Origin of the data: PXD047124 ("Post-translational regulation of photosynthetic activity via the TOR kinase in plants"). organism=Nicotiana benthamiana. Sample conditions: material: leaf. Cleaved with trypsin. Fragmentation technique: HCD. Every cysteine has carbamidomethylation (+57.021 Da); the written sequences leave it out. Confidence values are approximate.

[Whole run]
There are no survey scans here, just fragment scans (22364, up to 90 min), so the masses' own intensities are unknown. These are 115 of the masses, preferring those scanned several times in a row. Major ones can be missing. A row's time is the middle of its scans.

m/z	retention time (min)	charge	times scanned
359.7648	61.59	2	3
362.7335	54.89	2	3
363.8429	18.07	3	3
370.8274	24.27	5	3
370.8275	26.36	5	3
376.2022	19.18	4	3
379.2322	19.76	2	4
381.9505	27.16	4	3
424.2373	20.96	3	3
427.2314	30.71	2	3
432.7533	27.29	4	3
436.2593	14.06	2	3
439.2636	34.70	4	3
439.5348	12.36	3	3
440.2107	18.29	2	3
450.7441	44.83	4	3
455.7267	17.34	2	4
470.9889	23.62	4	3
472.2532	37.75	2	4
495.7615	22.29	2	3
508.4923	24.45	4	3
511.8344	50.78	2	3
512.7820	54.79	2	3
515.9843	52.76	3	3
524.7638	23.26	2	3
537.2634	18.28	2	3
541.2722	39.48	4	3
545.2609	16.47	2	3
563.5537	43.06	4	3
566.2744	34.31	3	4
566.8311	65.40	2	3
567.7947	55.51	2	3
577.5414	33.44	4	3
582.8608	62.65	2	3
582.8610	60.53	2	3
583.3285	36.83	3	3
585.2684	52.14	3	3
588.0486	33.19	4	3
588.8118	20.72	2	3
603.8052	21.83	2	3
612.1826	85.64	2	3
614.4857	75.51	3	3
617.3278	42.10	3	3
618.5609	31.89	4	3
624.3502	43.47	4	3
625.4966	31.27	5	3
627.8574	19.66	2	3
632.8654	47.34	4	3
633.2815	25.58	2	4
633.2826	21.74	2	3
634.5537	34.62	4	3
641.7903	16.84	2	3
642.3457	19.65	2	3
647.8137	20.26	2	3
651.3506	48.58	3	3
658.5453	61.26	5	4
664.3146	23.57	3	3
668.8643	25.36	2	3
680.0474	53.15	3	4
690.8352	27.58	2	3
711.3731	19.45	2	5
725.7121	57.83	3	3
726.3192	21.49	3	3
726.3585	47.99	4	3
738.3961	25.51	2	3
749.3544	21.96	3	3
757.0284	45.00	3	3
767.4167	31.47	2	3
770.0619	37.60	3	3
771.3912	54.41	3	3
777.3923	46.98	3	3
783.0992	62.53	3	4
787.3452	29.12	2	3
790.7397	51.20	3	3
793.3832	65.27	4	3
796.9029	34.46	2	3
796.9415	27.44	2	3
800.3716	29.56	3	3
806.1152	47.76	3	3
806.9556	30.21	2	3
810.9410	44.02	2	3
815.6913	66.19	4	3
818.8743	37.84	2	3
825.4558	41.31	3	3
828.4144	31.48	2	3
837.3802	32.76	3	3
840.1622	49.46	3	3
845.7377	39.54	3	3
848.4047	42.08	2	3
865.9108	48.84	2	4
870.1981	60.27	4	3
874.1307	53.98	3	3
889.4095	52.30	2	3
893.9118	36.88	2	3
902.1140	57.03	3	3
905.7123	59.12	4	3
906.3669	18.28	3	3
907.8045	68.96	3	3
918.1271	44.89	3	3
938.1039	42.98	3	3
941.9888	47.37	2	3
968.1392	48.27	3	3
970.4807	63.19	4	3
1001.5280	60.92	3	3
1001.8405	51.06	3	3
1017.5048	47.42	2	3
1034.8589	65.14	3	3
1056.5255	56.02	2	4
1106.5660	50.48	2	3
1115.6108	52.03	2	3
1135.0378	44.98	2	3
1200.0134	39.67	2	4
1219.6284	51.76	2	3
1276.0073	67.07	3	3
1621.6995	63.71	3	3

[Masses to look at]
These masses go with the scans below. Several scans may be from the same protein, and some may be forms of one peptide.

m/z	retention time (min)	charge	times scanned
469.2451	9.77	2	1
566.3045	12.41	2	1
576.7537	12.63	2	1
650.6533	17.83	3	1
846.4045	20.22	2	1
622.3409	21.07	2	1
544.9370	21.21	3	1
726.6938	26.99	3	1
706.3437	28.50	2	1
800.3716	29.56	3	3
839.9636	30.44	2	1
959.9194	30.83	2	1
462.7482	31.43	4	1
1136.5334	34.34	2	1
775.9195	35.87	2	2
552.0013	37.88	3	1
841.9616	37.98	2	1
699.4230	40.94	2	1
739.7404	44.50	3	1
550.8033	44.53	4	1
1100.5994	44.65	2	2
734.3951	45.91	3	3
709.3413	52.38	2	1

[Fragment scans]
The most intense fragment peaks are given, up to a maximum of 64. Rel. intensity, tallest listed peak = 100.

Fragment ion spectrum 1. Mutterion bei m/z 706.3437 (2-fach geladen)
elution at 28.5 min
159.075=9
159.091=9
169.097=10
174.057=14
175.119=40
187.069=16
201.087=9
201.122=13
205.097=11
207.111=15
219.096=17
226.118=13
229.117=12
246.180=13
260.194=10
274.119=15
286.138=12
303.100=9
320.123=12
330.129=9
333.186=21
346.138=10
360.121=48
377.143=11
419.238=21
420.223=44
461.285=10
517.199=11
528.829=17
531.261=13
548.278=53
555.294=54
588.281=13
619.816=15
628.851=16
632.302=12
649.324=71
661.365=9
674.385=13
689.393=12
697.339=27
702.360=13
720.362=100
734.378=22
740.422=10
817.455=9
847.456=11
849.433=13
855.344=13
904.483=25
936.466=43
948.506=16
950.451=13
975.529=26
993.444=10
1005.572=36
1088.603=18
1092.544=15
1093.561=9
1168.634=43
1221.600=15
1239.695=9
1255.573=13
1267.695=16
Top candidate: (+42.01)-MEGVSYQRFPR
P(correct): 99%
Interpreted peaks: 174.057 = b1 | 175.119 = y1 | 286.138 = internal-EGV | 303.100 = b2 | 360.121 = b3 | 419.238 = y3 | 555.294 = y9²⁺ | 619.816 = y10²⁺ | 697.339 = p-H2O²⁺ | 849.433 = y6-NH3 | 936.466 = y7-NH3 | 993.444 = b8 | 1221.600 = y10-NH3

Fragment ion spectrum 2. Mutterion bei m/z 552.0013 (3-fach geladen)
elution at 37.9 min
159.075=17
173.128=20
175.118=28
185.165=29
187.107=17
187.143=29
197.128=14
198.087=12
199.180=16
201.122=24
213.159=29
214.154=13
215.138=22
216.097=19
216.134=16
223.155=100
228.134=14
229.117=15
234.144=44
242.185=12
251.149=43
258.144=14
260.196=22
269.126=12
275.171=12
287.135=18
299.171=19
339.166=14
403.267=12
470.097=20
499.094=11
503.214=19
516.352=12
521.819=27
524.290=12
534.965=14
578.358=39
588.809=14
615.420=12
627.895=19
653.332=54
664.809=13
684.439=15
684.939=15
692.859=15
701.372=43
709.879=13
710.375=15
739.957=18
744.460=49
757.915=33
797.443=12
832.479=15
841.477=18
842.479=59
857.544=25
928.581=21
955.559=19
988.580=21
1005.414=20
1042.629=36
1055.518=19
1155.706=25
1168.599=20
Top candidate: ASQLVLNAIEVLKQK
P(correct): 99%
Interpreted peaks: 159.075 = b2 | 258.144 = y2-NH3 | 269.126 = b3-H2O | 275.171 = y2 | 287.135 = b3 | 299.171 = internal-LNA | 403.267 = y3 | 516.352 = y4 | 521.819 = y9²⁺ | 578.358 = y10²⁺ | 615.420 = y5 | 627.895 = y11²⁺ | 684.439 = y12²⁺ | 684.939 = y12²⁺ M+1 | 739.957 = y13-NH3²⁺ | 744.460 = y6 | 797.443 = b8 | 857.544 = y7 | 928.581 = y8 | 1042.629 = y9 | 1155.706 = y10

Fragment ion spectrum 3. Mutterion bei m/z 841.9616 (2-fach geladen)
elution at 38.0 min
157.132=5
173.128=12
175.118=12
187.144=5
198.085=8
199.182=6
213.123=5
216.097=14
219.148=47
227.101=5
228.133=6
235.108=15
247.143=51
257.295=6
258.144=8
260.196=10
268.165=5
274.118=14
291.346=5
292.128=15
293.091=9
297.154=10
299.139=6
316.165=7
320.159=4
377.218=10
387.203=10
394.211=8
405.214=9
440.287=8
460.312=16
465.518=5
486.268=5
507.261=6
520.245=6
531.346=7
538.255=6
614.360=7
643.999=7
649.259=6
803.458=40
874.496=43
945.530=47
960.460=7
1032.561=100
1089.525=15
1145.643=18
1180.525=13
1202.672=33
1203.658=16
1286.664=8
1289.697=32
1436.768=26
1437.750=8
Top candidate: FVFSGLSAAGNTASIIK
P(correct): 99%
Interpreted peaks: 198.085 = internal-NT-H2O | 216.097 = internal-NT | 219.148 = a2 | 235.108 = internal-FS | 247.143 = b2 | 258.144 = internal-SGL | 260.196 = y2 | 274.118 = internal-FSG-H2O | 292.128 = internal-FSG | 394.211 = b3 | 405.214 = internal-FSGL | 460.312 = y4 | 531.346 = y5 | 803.458 = y8 | 874.496 = y9 | 945.530 = y10 | 1032.561 = y11 | 1145.643 = y12 | 1202.672 = y13 | 1289.697 = y14 | 1436.768 = y15

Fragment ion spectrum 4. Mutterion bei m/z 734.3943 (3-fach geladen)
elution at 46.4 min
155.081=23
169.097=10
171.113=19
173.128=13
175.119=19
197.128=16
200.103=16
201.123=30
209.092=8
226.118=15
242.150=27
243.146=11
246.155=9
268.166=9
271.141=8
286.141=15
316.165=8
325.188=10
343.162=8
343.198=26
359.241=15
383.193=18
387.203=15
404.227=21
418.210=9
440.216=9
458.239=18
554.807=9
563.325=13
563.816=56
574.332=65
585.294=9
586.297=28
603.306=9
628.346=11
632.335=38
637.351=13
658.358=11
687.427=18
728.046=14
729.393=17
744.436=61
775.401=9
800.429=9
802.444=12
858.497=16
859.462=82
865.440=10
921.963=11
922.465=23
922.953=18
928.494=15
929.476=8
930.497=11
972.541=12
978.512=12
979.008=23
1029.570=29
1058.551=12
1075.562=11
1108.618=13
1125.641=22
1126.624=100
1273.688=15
Top candidate: AAVTPAFAAQFPGLN(+0.98)GLGLSAAR
P(correct): 99%
Interpreted peaks: 155.081 = internal-PG | 169.097 = internal-PA | 171.113 = internal-AV | 173.128 = internal-VT-CO | 175.119 = y1 | 200.103 = internal-AQ | 201.123 = internal-VT | 242.150 = b3 | 246.155 = y2 | 268.166 = internal-PGL | 271.141 = internal-AAQ | 286.141 = internal-GLN(+0.98) | 316.165 = internal-PAF | 325.188 = b4-H2O | 343.162 = internal-GLN(+0.98)G | 343.198 = b4 | 383.193 = internal-PGLN(+0.98) | 387.203 = y4-NH3 | 404.227 = y4 | 418.210 = internal-FAAQ | 440.216 = internal-PGLN(+0.98)G | 458.239 = internal-PAFAA | 554.807 = y12-H2O²⁺ | 563.816 = y12²⁺ | 574.332 = y6 | 586.297 = internal-PAFAAQ | 628.346 = y13-H2O²⁺ | 637.351 = y13²⁺ | 658.358 = b7 | 729.393 = b8 | 744.436 = y8 | 800.429 = b9 | 859.462 = y9 | 928.494 = b10 | 972.541 = y10 | 1029.570 = y11 | 1075.562 = b11 | 1108.618 = y12-H2O | 1126.624 = y12 | 1273.688 = y13

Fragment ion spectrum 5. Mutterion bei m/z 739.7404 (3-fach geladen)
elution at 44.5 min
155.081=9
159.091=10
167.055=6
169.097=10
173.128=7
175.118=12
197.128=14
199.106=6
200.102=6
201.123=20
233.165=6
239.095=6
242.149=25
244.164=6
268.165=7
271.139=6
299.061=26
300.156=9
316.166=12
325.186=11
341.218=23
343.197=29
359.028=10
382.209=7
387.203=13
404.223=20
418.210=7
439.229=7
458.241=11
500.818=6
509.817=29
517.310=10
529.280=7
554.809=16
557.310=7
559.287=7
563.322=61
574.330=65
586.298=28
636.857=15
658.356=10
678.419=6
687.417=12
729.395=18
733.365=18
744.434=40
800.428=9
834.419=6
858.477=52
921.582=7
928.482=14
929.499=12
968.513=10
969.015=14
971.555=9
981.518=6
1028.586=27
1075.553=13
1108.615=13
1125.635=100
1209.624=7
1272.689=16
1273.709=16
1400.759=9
Top candidate: ASVTPAFAAQFPGLNGLGLSAAR at M+1
P(correct): 90%
Interpreted peaks: 155.081 = internal-PG | 169.097 = internal-PA | 173.128 = internal-VT-CO | 175.118 = y1 | 199.106 = internal-TP | 200.102 = internal-AQ | 201.123 = internal-VT | 268.165 = internal-PGL | 271.139 = internal-AAQ | 316.166 = internal-PAF | 341.218 = internal-GLGL | 343.197 = internal-LSAA | 382.209 = internal-PGLN | 387.203 = y4-NH3 | 404.223 = y4 | 418.210 = internal-FAAQ | 439.229 = internal-PGLNG | 458.241 = internal-PAFAA | 517.310 = y5 | 554.809 = y12-NH3²⁺ | 557.310 = y6-NH3 | 563.322 = y12²⁺ | 574.330 = y6 | 586.298 = internal-PAFAAQ | 636.857 = y13²⁺ | 687.417 = y7 | 744.434 = y8 | 858.477 = y9 | 929.499 = y19²⁺ | 971.555 = y10 | 1028.586 = y11 | 1108.615 = y12-NH3 | 1125.635 = y12 | 1272.689 = y13 | 1400.759 = y14

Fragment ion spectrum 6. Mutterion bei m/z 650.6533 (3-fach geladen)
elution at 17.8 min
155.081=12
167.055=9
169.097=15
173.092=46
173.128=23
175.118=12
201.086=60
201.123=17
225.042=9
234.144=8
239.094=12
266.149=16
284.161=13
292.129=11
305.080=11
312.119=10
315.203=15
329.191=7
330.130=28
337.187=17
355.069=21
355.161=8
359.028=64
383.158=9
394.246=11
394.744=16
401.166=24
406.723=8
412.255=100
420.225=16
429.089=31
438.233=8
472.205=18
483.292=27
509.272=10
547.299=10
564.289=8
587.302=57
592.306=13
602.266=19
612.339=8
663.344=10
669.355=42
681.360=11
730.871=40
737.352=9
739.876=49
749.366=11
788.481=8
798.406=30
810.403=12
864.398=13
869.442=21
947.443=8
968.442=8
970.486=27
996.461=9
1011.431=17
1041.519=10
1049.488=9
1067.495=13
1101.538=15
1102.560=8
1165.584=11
Top candidate: AEEAAPPAATATAEGEAPPAK
P(correct): 99%
Interpreted peaks: 169.097 = internal-AP | 173.092 = a2 | 201.086 = b2 | 201.123 = y2-NH3 | 266.149 = internal-APP | 312.119 = b3-H2O | 315.203 = y3 | 330.130 = b3 | 337.187 = internal-AAPP | 355.161 = internal-GEAP | 383.158 = b4-H2O | 394.246 = y4-H2O | 401.166 = b4 | 412.255 = y4 | 438.233 = internal-PPAAT | 472.205 = b5 | 483.292 = y5 | 509.272 = internal-PPAATA | 612.339 = y6 | 669.355 = y7 | 730.871 = y16-H2O²⁺ | 737.352 = b8 | 739.876 = y16²⁺ | 798.406 = y8 | 869.442 = y9 | 970.486 = y10 | 1041.519 = y11

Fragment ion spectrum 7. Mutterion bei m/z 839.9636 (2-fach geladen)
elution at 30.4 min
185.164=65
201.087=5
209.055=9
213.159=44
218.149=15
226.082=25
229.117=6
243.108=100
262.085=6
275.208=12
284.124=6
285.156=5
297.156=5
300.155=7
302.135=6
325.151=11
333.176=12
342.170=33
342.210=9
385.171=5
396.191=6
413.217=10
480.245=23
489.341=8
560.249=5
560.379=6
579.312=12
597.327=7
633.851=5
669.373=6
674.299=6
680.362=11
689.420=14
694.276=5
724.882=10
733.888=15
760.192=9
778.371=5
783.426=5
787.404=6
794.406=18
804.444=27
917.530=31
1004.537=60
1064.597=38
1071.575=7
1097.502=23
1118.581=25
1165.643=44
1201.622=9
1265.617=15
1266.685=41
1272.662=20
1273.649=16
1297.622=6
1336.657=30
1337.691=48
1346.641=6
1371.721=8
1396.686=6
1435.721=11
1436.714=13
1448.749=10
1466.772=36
Top candidate: LVEATTFLDEATIKK
P(correct): 99%
Interpreted peaks: 185.164 = a2 | 213.159 = b2 | 275.208 = y2 | 284.124 = internal-EAT-H2O | 300.155 = internal-VEA | 302.135 = internal-EAT | 489.341 = y4 | 560.379 = y5 | 597.327 = b6-H2O | 633.851 = y11²⁺ | 669.373 = y12²⁺ | 689.420 = y6 | 724.882 = y13-H2O²⁺ | 733.888 = y13²⁺ | 783.426 = y14²⁺ | 804.444 = y7 | 917.530 = y8 | 1064.597 = y9 | 1165.643 = y10 | 1266.685 = y11 | 1448.749 = y13-H2O | 1466.772 = y13

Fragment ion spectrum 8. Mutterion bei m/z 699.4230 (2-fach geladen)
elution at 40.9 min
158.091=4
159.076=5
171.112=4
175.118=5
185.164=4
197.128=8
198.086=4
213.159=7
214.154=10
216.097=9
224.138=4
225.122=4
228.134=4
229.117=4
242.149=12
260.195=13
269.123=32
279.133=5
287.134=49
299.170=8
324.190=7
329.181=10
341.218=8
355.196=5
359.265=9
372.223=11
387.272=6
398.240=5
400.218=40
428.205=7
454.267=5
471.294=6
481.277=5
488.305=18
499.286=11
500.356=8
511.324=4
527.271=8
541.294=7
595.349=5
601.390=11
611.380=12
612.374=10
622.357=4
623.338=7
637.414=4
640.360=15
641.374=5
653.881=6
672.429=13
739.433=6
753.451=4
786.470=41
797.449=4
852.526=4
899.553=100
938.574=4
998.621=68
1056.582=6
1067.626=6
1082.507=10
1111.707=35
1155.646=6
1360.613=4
Relative to scan 2, this peptide measures about 256.15 Da lighter. Recurring here: scan 2's b2, b3 and b8. Shifted by that mass: scan 2's y4 to 260.195 (y2 here), y5 to 359.265 (y3 here), y6 to 488.305 (y4 here), y7 to 601.390 (y5 here), y8 to 672.429 (y6 here).
Top candidate: ASQLVLNAIEVLK
P(correct): 99%
Interpreted peaks: 159.076 = b2 | 185.164 = internal-LV-CO | 198.086 = internal-SQ-H2O | 213.159 = internal-LV | 214.154 = internal-QL-CO | 216.097 = internal-SQ | 228.134 = internal-LN | 229.117 = internal-EV | 242.149 = internal-QL | 260.195 = y2 | 269.123 = b3-H2O | 287.134 = b3 | 299.170 = internal-LNA | 329.181 = internal-SQL | 341.218 = internal-QLV | 359.265 = y3 | 372.223 = a4 | 398.240 = internal-VLNA | 400.218 = b4 | 471.294 = a5 | 481.277 = b5-H2O | 488.305 = y4 | 499.286 = b5 | 595.349 = b6-NH3 | 601.390 = y5 | 611.380 = y11-H2O²⁺ | 612.374 = b6 | 672.429 = y6 | 786.470 = y7 | 797.449 = b8 | 899.553 = y8 | 998.621 = y9 | 1111.707 = y10

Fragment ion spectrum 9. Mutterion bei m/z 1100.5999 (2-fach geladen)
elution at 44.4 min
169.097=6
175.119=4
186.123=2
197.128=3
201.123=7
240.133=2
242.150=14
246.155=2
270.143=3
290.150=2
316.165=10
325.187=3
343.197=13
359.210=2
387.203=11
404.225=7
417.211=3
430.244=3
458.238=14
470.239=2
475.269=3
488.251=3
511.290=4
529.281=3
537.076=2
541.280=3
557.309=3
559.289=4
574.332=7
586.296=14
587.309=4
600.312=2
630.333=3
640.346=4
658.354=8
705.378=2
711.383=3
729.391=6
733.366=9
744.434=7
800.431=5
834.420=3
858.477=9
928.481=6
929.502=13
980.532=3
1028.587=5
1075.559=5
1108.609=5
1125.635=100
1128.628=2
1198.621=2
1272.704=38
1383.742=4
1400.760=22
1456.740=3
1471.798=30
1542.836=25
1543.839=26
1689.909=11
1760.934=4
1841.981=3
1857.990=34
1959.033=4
Compared with scan 4, this peptide measures about 0.98 Da lighter. The peaks in common include scan 4's b9, b10, b11, y1, y2, y4, y6 and y8. Moved by the same mass: scan 4's y9 to 858.477, y11 to 1028.587, y12 to 1125.635, y13 to 1272.704.
Top candidate: AAVTPAFAAQFPGLNGLGLSAAR
P(correct): 99%
Interpreted peaks: 169.097 = internal-PA | 175.119 = y1 | 201.123 = internal-VT | 242.150 = b3 | 246.155 = y2 | 270.143 = internal-TPA | 290.150 = internal-AFA | 316.165 = internal-PAF | 325.187 = b4-H2O | 343.197 = b4 | 387.203 = y4-NH3 | 404.225 = y4 | 417.211 = internal-TPAF | 458.238 = internal-PAFAA | 511.290 = b6 | 557.309 = y6-NH3 | 574.332 = y6 | 586.296 = internal-PAFAAQ | 640.346 = b7-H2O | 658.354 = b7 | 711.383 = b8-H2O | 729.391 = b8 | 744.434 = y8 | 800.431 = b9 | 858.477 = y9 | 928.481 = b10 | 929.502 = y19²⁺ | 1028.587 = y11 | 1075.559 = b11 | 1108.609 = y12-NH3 | 1125.635 = y12 | 1272.704 = y13 | 1383.742 = y14-NH3 | 1400.760 = y14 | 1456.740 = b15 | 1471.798 = y15 | 1542.836 = y16 | 1543.839 = y16 M+1 | 1689.909 = y17 | 1760.934 = y18 | 1857.990 = y19 | 1959.033 = y20

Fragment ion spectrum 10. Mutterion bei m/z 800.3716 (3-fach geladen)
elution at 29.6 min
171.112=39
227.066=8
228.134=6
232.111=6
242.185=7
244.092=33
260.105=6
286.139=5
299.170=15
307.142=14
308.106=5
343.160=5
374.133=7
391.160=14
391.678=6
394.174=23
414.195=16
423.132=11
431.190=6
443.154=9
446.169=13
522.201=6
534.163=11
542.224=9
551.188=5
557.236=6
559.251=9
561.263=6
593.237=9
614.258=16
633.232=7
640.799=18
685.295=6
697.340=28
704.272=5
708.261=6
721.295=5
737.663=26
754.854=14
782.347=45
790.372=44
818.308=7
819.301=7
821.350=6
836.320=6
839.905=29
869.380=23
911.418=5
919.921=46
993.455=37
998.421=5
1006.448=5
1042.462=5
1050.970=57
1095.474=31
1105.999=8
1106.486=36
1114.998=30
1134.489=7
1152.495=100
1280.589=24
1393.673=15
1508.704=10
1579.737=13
Top candidate: AVQDFCVADLKGPESPAGYSCK
P(correct): 99%
Interpreted peaks: 171.112 = b2 | 228.134 = internal-VQ | 232.111 = internal-CV-CO | 242.185 = internal-LK | 244.092 = internal-QD | 260.105 = internal-CV | 286.139 = internal-VAD | 299.170 = b3 | 307.142 = y2 | 308.106 = internal-FC | 343.160 = internal-VQD | 391.160 = internal-QDF | 391.678 = y7²⁺ | 394.174 = y3 | 414.195 = b4 | 423.132 = internal-DFC | 446.169 = internal-CVAD | 522.201 = internal-DFCV | 551.188 = internal-QDFC | 557.236 = y4 | 561.263 = b5 | 614.258 = y5 | 640.799 = y12²⁺ | 685.295 = y6 | 697.340 = y13²⁺ | 704.272 = b6-NH3 | 721.295 = b6 | 754.854 = y14²⁺ | 782.347 = y7 | 790.372 = y15²⁺ | 839.905 = y16²⁺ | 869.380 = y8 | 919.921 = y17²⁺ | 993.455 = y18²⁺ | 998.421 = y9 | 1042.462 = y19-NH3²⁺ | 1050.970 = y19²⁺ | 1095.474 = y10 | 1105.999 = y20-H2O²⁺ | 1106.486 = y20-NH3²⁺ | 1114.998 = y20²⁺ | 1134.489 = y11-H2O | 1152.495 = y11 | 1280.589 = y12 | 1393.673 = y13 | 1508.704 = y14 | 1579.737 = y15

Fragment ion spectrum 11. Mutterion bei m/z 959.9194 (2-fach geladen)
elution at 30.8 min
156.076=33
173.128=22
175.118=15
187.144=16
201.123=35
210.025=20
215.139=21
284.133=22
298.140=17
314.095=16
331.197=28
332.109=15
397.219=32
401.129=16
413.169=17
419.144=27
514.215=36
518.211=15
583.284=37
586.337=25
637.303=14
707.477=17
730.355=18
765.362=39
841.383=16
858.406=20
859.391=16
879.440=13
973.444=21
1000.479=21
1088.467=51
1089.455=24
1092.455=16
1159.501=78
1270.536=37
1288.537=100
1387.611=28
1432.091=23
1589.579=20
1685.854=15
Top candidate: LSDDTVEADDQFGELGAH
P(correct): 99%
Interpreted peaks: 156.076 = y1 | 173.128 = a2 | 201.123 = b2 | 284.133 = y3 | 298.140 = b3-H2O | 332.109 = internal-DDT | 397.219 = y4 | 413.169 = b4-H2O | 514.215 = b5-H2O | 583.284 = y6 | 730.355 = y7 | 841.383 = y8-NH3 | 858.406 = y8 | 973.444 = y9 | 1088.467 = y10 | 1159.501 = y11 | 1270.536 = y12-H2O | 1288.537 = y12 | 1387.611 = y13

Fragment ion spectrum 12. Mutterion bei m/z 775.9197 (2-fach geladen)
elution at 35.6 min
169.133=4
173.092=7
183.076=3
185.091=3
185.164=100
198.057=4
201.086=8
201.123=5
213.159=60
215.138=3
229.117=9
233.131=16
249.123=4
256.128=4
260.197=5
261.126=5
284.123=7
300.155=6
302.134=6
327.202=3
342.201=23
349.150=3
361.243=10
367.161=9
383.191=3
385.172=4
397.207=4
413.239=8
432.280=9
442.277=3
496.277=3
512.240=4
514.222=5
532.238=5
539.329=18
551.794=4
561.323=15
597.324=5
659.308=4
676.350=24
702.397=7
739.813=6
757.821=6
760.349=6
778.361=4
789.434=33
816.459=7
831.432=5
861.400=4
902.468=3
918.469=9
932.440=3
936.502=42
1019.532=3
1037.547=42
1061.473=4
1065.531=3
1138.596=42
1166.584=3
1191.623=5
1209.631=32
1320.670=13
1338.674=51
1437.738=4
Against scan 7, the neutral mass is about 128.09 Da lighter. The peaks in common include that scan's b2. Shifted by that mass: scan 7's y4 to 361.243 (y3 here), y5 to 432.280 (y4 here), y6 to 561.323 (y5 here), y7 to 676.350 (y6 here), y8 to 789.434 (y7 here).
Top candidate: LVEATTFLDEATIK
P(correct): 99%
Interpreted peaks: 173.092 = internal-AT | 183.076 = internal-EA-H2O | 185.164 = a2 | 201.086 = internal-EA | 201.123 = internal-VE-CO | 213.159 = b2 | 215.138 = internal-TI | 229.117 = internal-VE | 249.123 = internal-TF | 260.197 = y2 | 284.123 = internal-EAT-H2O | 300.155 = internal-VEA | 302.134 = internal-EAT | 342.201 = b3 | 361.243 = y3 | 413.239 = b4 | 432.280 = y4 | 496.277 = b5-H2O | 561.323 = y5 | 597.324 = b6-H2O | 676.350 = y6 | 789.434 = y7 | 936.502 = y8 | 1019.532 = y9-H2O | 1037.547 = y9 | 1138.596 = y10 | 1191.623 = y11-H2O | 1209.631 = y11 | 1320.670 = y12-H2O | 1338.674 = y12 | 1437.738 = y13

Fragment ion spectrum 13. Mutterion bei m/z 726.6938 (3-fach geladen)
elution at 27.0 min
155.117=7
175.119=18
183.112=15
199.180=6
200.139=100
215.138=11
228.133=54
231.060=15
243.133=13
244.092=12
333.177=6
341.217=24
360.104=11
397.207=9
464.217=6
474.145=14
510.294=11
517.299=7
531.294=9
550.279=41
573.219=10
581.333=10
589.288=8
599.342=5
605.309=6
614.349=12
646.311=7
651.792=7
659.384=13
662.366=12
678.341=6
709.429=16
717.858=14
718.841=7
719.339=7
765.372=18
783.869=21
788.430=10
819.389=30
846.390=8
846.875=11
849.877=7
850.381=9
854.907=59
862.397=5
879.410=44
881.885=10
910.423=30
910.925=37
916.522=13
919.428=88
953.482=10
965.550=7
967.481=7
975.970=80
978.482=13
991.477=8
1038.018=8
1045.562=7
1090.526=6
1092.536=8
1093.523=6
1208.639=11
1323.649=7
Top candidate: NLIEAADQDYEKEKLNER
P(correct): 99%
Interpreted peaks: 175.119 = y1 | 200.139 = a2 | 215.138 = internal-IE-CO | 228.133 = b2 | 243.133 = internal-IE | 244.092 = internal-DQ | 341.217 = b3 | 531.294 = y4 | 659.384 = y5 | 783.869 = y12²⁺ | 788.430 = y6 | 819.389 = y13²⁺ | 846.390 = y14-NH3²⁺ | 854.907 = y14²⁺ | 910.423 = y15-H2O²⁺ | 910.925 = y15-NH3²⁺ | 916.522 = y7 | 919.428 = y15²⁺ | 975.970 = y16²⁺ | 1045.562 = y8 | 1208.639 = y9 | 1323.649 = y10
Apparently also in the isolation window: DDENVNSQPFMR (2+), giving 231.060 = b2 | 360.104 = b3 | 474.145 = b4 | 550.279 = y4 | 678.341 = y5 | 765.372 = y6 | 879.410 = y7 | 978.482 = y8

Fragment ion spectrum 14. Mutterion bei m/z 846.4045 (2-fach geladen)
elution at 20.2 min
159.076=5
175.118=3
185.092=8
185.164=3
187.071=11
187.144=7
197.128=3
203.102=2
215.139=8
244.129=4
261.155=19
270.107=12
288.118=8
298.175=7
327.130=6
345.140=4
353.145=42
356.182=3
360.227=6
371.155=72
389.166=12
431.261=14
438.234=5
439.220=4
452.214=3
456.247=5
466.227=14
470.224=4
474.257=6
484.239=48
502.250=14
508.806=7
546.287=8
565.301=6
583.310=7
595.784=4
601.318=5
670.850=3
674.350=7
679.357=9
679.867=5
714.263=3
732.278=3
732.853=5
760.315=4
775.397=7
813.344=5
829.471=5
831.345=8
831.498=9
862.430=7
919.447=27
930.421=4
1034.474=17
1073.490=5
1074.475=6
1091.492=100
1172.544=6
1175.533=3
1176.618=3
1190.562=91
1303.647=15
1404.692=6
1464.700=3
Top candidate: DATTIVGDGSTQDAVNK
P(correct): 99%
Interpreted peaks: 159.076 = a2 | 185.092 = internal-TT-H2O | 187.071 = b2 | 187.144 = internal-TI-CO | 197.128 = internal-TI-H2O | 203.102 = internal-TT | 215.139 = internal-TI | 244.129 = y2-NH3 | 261.155 = y2 | 270.107 = b3-H2O | 288.118 = b3 | 327.130 = internal-TQD-H2O | 345.140 = internal-TQD | 360.227 = y3 | 371.155 = b4-H2O | 389.166 = b4 | 431.261 = y4 | 474.257 = a5 | 484.239 = b5-H2O | 502.250 = b5 | 546.287 = y5 | 583.310 = b6-H2O | 595.784 = y12²⁺ | 601.318 = b6 | 674.350 = y6 | 775.397 = y7 | 862.430 = y8 | 919.447 = y9 | 1034.474 = y10 | 1073.490 = y11-H2O | 1074.475 = y11-NH3 | 1091.492 = y11 | 1172.544 = y12-H2O | 1190.562 = y12 | 1303.647 = y13 | 1404.692 = y14

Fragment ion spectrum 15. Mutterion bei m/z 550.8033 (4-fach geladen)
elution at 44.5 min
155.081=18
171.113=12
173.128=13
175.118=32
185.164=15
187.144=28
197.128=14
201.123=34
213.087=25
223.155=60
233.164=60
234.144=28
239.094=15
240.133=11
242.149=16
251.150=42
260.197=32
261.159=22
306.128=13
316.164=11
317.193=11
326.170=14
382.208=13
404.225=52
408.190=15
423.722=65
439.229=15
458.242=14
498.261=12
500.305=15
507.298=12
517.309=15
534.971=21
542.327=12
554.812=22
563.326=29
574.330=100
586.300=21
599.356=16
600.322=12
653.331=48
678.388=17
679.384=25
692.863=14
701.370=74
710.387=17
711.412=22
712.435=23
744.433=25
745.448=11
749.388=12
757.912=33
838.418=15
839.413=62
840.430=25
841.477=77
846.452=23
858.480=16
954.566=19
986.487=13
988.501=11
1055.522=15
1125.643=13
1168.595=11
The same neutral mass as scan 9, at another charge and at about the same time. The peaks in common include that scan's b3, y1, y4, y6, y8, y9 and y12.
Top candidate: AAVTPAFAAQFPGLNGLGLSAAR
P(correct): 90%
Interpreted peaks: 175.118 = y1 | 242.149 = b3 | 316.164 = internal-PAF | 317.193 = y3 | 382.208 = internal-PGLN | 404.225 = y4 | 439.229 = internal-PGLNG | 458.242 = internal-PAFAA | 517.309 = y5 | 554.812 = y12-NH3²⁺ | 563.326 = y12²⁺ | 574.330 = y6 | 586.300 = internal-PAFAAQ | 744.433 = y8 | 858.480 = y9 | 1125.643 = y12

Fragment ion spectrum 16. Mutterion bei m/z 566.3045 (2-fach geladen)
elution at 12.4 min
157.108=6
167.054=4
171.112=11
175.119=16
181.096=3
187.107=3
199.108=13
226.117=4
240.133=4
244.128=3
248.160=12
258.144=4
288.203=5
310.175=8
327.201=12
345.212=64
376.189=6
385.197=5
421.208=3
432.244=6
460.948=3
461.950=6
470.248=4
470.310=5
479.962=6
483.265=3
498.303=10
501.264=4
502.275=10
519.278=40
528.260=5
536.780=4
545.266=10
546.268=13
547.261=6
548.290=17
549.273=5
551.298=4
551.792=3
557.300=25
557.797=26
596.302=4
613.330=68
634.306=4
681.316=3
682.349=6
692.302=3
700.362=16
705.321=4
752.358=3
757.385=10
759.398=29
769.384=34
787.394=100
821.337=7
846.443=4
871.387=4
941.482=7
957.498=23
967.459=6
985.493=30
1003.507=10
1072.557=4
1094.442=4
Top candidate: RELVDSSPTK
P(correct): 99%
Interpreted peaks: 171.112 = internal-PT-CO | 181.096 = internal-PT-H2O | 199.108 = internal-PT | 248.160 = y2 | 327.201 = y3-H2O | 345.212 = y3 | 385.197 = b7-H2O²⁺ | 432.244 = y4 | 470.310 = a4 | 498.303 = b4 | 501.264 = y5-H2O | 519.278 = y5 | 557.300 = p-H2O²⁺ | 557.797 = p-H2O²⁺ M+1 | 596.302 = b5-NH3 | 613.330 = b5 | 634.306 = y6 | 682.349 = b6-H2O | 700.362 = b6 | 759.398 = a7 | 769.384 = b7-H2O | 787.394 = b7 | 957.498 = a9 | 985.493 = b9

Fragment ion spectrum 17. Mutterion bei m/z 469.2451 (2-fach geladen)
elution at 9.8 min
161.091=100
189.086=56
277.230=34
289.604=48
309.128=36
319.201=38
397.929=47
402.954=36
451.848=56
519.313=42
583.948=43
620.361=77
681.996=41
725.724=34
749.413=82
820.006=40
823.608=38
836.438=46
Top candidate: TSETTVTAK
P(correct): 99%
Interpreted peaks: 161.091 = a2 | 189.086 = b2 | 319.201 = y3 | 519.313 = y5 | 620.361 = y6 | 749.413 = y7 | 836.438 = y8

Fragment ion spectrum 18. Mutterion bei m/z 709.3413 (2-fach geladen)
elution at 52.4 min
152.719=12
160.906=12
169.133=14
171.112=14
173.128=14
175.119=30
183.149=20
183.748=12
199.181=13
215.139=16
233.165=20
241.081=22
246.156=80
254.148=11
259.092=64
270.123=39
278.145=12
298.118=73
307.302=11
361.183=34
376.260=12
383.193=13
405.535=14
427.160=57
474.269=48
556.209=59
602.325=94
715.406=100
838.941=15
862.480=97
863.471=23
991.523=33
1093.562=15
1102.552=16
Top candidate: (-17.03)-QWEEFLQLDAR
P(correct): 99%
Interpreted peaks: 175.119 = y1 | 241.081 = internal-EE-H2O | 246.156 = y2 | 259.092 = internal-EE | 270.123 = a2 | 298.118 = b2 | 361.183 = y3 | 427.160 = b3 | 474.269 = y4 | 556.209 = b4 | 602.325 = y5 | 715.406 = y6 | 862.480 = y7 | 991.523 = y8 | 1102.552 = y9-H2O

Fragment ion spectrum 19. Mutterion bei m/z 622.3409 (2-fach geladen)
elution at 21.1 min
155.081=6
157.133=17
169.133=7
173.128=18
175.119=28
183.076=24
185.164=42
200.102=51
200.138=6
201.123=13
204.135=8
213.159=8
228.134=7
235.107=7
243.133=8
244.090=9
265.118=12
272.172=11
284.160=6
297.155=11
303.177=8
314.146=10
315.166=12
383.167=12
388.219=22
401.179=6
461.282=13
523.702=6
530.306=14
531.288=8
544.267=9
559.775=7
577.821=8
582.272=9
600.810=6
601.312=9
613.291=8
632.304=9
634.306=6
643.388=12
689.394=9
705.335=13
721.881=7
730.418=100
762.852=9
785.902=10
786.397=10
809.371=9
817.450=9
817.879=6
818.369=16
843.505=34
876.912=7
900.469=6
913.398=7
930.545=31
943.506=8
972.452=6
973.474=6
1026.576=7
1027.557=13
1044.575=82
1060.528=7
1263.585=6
Top candidate: AQNSISNIIQR
P(correct): 98%
Interpreted peaks: 173.128 = internal-SI-CO | 175.119 = y1 | 183.076 = b2-NH3 | 200.102 = b2 | 200.138 = internal-NI-CO | 201.123 = internal-SI | 228.134 = internal-NI | 297.155 = internal-NSI-H2O | 303.177 = y2 | 314.146 = b3 | 315.166 = internal-NSI | 383.167 = b4-H2O | 401.179 = b4 | 577.821 = y10-H2O²⁺ | 643.388 = y5 | 730.418 = y6 | 843.505 = y7 | 930.545 = y8 | 1026.576 = y9-H2O | 1027.557 = y9-NH3 | 1044.575 = y9

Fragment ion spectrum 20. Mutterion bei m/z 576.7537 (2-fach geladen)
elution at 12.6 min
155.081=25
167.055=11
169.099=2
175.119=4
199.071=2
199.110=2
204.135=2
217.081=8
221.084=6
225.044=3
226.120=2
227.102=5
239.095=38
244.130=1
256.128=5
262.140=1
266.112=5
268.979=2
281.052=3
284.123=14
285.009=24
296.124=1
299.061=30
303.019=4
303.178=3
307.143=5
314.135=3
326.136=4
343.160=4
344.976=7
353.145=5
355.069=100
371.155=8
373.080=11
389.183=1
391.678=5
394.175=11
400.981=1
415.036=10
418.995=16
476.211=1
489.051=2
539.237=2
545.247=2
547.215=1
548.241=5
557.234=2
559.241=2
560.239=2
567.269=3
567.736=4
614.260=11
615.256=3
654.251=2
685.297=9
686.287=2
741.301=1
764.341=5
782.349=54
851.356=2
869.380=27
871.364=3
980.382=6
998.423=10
Relative to scan 10, the neutral mass is about 1246.60 Da lighter. The peaks in common include that scan's y3, y4, y5, y6, y7, y7²⁺, y8 and y9.
Top candidate: GPESPAGYSCK
P(correct): 99%
Interpreted peaks: 155.081 = b2 | 226.120 = internal-PAG | 256.128 = a3 | 266.112 = b3-H2O | 284.123 = b3 | 296.124 = internal-PES-H2O | 307.143 = y2 | 314.135 = internal-PES | 343.160 = a4 | 353.145 = b4-H2O | 371.155 = b4 | 389.183 = internal-PAGY | 391.678 = y7²⁺ | 394.175 = y3 | 476.211 = internal-PAGYS | 548.241 = y10²⁺ | 557.234 = y4 | 614.260 = y5 | 685.297 = y6 | 764.341 = y7-H2O | 782.349 = y7 | 869.380 = y8 | 998.423 = y9

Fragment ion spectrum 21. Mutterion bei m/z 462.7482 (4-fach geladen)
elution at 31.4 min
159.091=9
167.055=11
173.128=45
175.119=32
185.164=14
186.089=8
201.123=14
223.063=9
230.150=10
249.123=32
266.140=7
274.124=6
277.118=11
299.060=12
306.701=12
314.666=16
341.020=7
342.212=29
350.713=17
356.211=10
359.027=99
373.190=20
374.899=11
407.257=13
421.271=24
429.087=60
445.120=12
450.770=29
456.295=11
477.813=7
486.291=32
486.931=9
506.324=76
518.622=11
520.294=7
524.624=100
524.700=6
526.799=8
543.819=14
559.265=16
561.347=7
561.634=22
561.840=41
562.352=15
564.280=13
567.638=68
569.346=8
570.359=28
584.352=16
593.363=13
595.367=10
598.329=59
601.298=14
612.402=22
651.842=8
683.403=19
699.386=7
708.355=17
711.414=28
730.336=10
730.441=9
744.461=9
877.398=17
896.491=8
Top candidate: FELRDTDASIANALRR
P(correct): 99%
Interpreted peaks: 175.119 = y1 | 249.123 = a2 | 277.118 = b2 | 350.713 = y6²⁺ | 407.257 = y7²⁺ | 450.770 = y8²⁺ | 486.291 = y9²⁺ | 486.931 = y13³⁺ | 524.624 = y14³⁺ | 567.638 = y15³⁺ | 601.298 = b11-H2O²⁺ | 651.842 = y12²⁺ | 683.403 = y6-NH3 | 877.398 = b7

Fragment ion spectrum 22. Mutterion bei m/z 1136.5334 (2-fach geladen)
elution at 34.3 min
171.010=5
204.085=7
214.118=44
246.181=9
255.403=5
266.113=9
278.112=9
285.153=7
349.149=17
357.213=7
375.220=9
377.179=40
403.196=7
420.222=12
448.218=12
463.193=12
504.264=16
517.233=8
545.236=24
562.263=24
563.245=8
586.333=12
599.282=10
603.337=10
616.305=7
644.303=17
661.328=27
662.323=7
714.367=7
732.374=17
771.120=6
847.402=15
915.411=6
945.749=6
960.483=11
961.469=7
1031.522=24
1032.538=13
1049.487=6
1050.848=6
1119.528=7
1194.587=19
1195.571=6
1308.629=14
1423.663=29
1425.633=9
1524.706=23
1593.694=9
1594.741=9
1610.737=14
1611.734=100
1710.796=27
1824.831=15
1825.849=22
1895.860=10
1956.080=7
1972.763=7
Top candidate: VNYANVSTN(+0.98)NYALDEVEEVK
P(correct): 95%
Interpreted peaks: 214.118 = b2 | 246.181 = y2 | 278.112 = internal-NY | 285.153 = internal-ANV | 349.149 = internal-NYA | 357.213 = y3-H2O | 375.220 = y3 | 377.179 = b3 | 420.222 = a4 | 448.218 = b4 | 463.193 = internal-NYAN | 504.264 = y4 | 545.236 = b5-NH3 | 562.263 = b5 | 603.337 = y5 | 644.303 = b6-NH3 | 661.328 = b6 | 714.367 = y6-H2O | 732.374 = y6 | 847.402 = y7 | 960.483 = y8 | 1031.522 = y9 | 1194.587 = y10 | 1308.629 = y11 | 1423.663 = y12 | 1524.706 = y13 | 1611.734 = y14 | 1710.796 = y15 | 1824.831 = y16 | 1825.849 = y16 M+1 | 1895.860 = y17

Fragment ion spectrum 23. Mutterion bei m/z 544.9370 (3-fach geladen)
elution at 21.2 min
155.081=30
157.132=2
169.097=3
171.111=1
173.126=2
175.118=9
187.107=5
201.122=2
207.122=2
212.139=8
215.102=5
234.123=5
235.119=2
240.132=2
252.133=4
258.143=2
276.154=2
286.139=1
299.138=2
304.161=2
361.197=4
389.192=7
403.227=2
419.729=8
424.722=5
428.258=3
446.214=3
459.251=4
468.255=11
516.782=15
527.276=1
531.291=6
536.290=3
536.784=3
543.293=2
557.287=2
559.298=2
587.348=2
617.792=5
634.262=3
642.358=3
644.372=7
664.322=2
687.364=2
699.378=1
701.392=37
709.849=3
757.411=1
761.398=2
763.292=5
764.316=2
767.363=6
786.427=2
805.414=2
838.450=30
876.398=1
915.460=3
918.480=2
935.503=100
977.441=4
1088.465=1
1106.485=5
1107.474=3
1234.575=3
Top candidate: VDAIKETLENDEEK
P(correct): 90%
Interpreted peaks: 187.107 = a2 | 215.102 = b2 | 258.143 = a3 | 276.154 = y2 | 286.139 = b3 | 557.287 = b10²⁺ | 617.792 = y10²⁺ | 634.262 = y5 | 709.849 = y12²⁺ | 757.411 = b7 | 767.363 = y13²⁺ | 876.398 = y7 | 977.441 = y8 | 1088.465 = y9-H2O | 1106.485 = y9 | 1234.575 = y10

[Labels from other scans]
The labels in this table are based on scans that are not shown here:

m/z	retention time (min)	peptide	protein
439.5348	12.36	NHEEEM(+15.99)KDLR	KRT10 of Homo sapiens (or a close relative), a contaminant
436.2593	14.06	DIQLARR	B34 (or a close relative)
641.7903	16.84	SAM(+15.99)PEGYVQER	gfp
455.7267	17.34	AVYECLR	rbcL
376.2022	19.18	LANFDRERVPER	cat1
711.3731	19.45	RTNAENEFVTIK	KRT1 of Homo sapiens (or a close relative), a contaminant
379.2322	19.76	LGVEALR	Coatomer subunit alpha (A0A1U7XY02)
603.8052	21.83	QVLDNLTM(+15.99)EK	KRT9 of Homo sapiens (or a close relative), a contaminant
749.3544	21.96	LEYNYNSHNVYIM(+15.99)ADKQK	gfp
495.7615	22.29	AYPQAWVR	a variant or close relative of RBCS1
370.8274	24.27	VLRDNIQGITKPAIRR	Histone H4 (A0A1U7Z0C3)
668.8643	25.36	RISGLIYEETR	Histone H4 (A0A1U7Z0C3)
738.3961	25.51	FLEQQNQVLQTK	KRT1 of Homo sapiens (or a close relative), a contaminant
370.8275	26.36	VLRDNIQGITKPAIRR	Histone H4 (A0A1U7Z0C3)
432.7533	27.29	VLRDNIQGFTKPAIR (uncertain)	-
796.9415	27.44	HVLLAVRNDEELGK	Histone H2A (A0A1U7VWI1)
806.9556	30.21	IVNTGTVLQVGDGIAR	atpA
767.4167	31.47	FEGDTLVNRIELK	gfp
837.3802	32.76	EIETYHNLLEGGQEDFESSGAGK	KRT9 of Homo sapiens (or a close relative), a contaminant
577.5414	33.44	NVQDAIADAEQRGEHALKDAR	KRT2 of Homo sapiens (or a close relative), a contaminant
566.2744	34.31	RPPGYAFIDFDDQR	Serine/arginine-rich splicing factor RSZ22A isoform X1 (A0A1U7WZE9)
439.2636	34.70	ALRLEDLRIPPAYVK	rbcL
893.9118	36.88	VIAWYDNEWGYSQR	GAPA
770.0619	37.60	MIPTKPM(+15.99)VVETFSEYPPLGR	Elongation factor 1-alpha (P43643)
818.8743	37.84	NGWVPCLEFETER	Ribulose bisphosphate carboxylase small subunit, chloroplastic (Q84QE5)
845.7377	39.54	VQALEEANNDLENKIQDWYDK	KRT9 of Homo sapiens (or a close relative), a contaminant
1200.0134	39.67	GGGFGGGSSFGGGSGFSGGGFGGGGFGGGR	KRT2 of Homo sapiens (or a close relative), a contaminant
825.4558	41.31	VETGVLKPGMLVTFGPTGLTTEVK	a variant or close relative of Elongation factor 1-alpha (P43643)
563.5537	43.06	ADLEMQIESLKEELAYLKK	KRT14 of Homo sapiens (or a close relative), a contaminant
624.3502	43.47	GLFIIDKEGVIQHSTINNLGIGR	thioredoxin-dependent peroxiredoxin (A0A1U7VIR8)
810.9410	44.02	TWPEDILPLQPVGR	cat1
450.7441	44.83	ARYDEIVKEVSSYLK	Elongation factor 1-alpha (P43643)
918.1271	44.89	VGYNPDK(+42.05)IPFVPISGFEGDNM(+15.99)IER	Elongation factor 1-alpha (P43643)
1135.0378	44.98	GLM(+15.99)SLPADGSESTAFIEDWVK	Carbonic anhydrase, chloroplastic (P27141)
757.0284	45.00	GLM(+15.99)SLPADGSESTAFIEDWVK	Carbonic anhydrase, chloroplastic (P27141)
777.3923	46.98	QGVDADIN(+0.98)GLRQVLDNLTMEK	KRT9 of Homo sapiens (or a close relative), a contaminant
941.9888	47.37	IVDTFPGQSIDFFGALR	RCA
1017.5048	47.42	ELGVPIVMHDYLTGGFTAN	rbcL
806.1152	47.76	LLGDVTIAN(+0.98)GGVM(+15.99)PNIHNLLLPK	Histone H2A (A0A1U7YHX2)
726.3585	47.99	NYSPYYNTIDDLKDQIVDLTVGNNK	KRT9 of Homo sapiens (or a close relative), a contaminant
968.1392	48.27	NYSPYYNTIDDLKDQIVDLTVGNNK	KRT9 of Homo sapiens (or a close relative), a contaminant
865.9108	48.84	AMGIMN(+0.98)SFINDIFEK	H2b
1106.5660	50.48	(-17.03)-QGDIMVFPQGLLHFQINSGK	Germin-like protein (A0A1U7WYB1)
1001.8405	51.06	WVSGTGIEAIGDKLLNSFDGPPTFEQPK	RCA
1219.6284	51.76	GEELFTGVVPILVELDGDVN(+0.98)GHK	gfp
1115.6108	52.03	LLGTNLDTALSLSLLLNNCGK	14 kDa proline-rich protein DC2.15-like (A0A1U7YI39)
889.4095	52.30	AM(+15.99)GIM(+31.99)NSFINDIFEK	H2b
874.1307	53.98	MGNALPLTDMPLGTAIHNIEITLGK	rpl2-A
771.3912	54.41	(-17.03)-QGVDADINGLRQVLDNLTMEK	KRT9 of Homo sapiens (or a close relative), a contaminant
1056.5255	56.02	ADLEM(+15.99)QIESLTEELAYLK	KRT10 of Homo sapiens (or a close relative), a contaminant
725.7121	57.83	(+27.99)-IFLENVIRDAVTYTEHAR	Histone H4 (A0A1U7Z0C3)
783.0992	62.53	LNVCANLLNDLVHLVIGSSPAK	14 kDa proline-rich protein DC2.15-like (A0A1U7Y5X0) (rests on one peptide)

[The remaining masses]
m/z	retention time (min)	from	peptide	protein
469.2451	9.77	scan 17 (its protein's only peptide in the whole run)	TSETTVTAK	a variant or close relative of Uncharacterized protein LOC104234041 isoform X1 (A0A1U7XH83) (rests on one peptide)
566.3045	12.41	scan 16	RELVDSSPTK	DNA-directed RNA polymerases II, IV and V subunit 3 (A0A1S4DQA5)
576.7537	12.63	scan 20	GPESPAGYSCK	Germin-like protein (A0A1U7VE07)
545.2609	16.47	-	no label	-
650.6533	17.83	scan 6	AEEAAPPAATATAEGEAPPAK	PSAEB
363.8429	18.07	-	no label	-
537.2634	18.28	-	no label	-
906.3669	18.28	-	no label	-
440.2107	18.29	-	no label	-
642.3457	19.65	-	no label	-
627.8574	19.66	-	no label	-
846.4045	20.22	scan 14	DATTIVGDGSTQDAVNK	Chaperonin 60 subunit beta 2, chloroplastic (A0A1U7XDU4)
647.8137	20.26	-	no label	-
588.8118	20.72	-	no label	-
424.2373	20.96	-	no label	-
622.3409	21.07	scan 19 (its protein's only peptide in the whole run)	AQNSISNIIQR	Probable 3-hydroxyacyl-CoA dehydrogenase F54C8.1 (A0A1S4C0A9) (rests on one peptide)
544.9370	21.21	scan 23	VDAIKETLENDEEK	Chaperonin 60 subunit beta 2, chloroplastic (A0A1U7XDU4)
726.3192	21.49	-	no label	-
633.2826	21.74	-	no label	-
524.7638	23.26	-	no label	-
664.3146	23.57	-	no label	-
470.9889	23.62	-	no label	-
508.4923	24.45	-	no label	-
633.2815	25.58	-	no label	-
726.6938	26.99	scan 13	NLIEAADQDYEKEKLNER	Chaperonin 60 subunit beta 2, chloroplastic (A0A1U7XDU4)
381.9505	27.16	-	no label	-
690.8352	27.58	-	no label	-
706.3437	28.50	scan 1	(+42.01)-MEGVSYQRFPR	DNA-directed RNA polymerases II, IV and V subunit 3 (A0A1S4DQA5)
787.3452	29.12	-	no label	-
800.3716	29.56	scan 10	AVQDFCVADLKGPESPAGYSCK	Germin-like protein (A0A1U7VE07)
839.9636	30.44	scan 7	LVEATTFLDEATIKK	Germin-like protein (A0A1U7VE07)
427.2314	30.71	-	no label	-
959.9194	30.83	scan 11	LSDDTVEADDQFGELGAH	DNA-directed RNA polymerases II, IV and V subunit 3 (A0A1S4DQA5)
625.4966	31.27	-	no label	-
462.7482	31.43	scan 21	FELRDTDASIANALRR	DNA-directed RNA polymerases II, IV and V subunit 3 (A0A1S4DQA5)
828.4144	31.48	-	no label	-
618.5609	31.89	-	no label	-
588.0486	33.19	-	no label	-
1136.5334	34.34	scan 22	VNYANVSTN(+0.98)NYALDEVEEVK	PSAEB
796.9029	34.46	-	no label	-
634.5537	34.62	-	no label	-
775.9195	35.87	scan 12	LVEATTFLDEATIK	Germin-like protein (A0A1U7VE07)
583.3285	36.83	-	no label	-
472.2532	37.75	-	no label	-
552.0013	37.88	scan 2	ASQLVLNAIEVLKQK	DNA-directed RNA polymerases II, IV and V subunit 3 (A0A1S4DQA5)
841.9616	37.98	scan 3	FVFSGLSAAGNTASIIK	Germin-like protein (A0A1U7VE07)
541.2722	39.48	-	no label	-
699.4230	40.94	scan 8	ASQLVLNAIEVLK	DNA-directed RNA polymerases II, IV and V subunit 3 (A0A1S4DQA5)
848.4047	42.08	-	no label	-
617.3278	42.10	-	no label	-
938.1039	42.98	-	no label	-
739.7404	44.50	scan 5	ASVTPAFAAQFPGLNGLGLSAAR at M+1	a variant or close relative of Germin-like protein (A0A1U7VE07)
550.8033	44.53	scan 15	AAVTPAFAAQFPGLNGLGLSAAR	Germin-like protein (A0A1U7VE07)
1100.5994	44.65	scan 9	AAVTPAFAAQFPGLNGLGLSAAR	Germin-like protein (A0A1U7VE07)
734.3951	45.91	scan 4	AAVTPAFAAQFPGLN(+0.98)GLGLSAAR	Germin-like protein (A0A1U7VE07)
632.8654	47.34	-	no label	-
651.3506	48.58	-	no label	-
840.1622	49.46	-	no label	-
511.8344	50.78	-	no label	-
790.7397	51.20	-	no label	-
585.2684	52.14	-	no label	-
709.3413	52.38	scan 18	(-17.03)-QWEEFLQLDAR	Uncharacterized protein LOC104227817 isoform X1 (A0A1U7WIH8)
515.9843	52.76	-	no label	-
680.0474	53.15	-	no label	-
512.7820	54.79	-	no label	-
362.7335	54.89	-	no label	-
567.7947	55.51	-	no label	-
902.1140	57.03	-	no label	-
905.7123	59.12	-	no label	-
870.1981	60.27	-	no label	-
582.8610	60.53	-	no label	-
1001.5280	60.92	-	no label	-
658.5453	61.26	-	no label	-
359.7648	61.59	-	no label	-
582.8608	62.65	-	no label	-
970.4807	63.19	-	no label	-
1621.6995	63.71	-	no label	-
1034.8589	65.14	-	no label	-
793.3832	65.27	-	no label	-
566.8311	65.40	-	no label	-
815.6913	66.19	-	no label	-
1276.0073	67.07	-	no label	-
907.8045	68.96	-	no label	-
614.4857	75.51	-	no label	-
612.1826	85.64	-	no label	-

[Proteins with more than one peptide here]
- Scans 1, 2, 8, 11, 16 and 21: 6 peptides of DNA-directed RNA polymerases II, IV and V subunit 3 (LOC107832026, A0A1S4DQA5, Nicotiana tabacum). These scans cover residues 1-11, 24-39, 210-219, 277-291 and 297-314 of its 318 residues.
- Scans 3, 4, 5, 7, 9, 10, 12, 15 and 20: 7 peptides of Germin-like protein (LOC104212873, A0A1U7VE07, Nicotiana sylvestris) or of its close relatives.
- Scans 6 and 22: 2 peptides of Photosystem I reaction center subunit IV B, chloroplastic (PSAEB, Q41229, Nicotiana sylvestris). These scans cover residues 53-73 and 124-143 of its 143 residues.
- Scans 13, 14 and 23: 3 peptides of Chaperonin 60 subunit beta 2, chloroplastic (LOC104237729, A0A1U7XDU4, Nicotiana sylvestris). These scans cover residues 381-397, 404-421 and 479-492 of its 599 residues.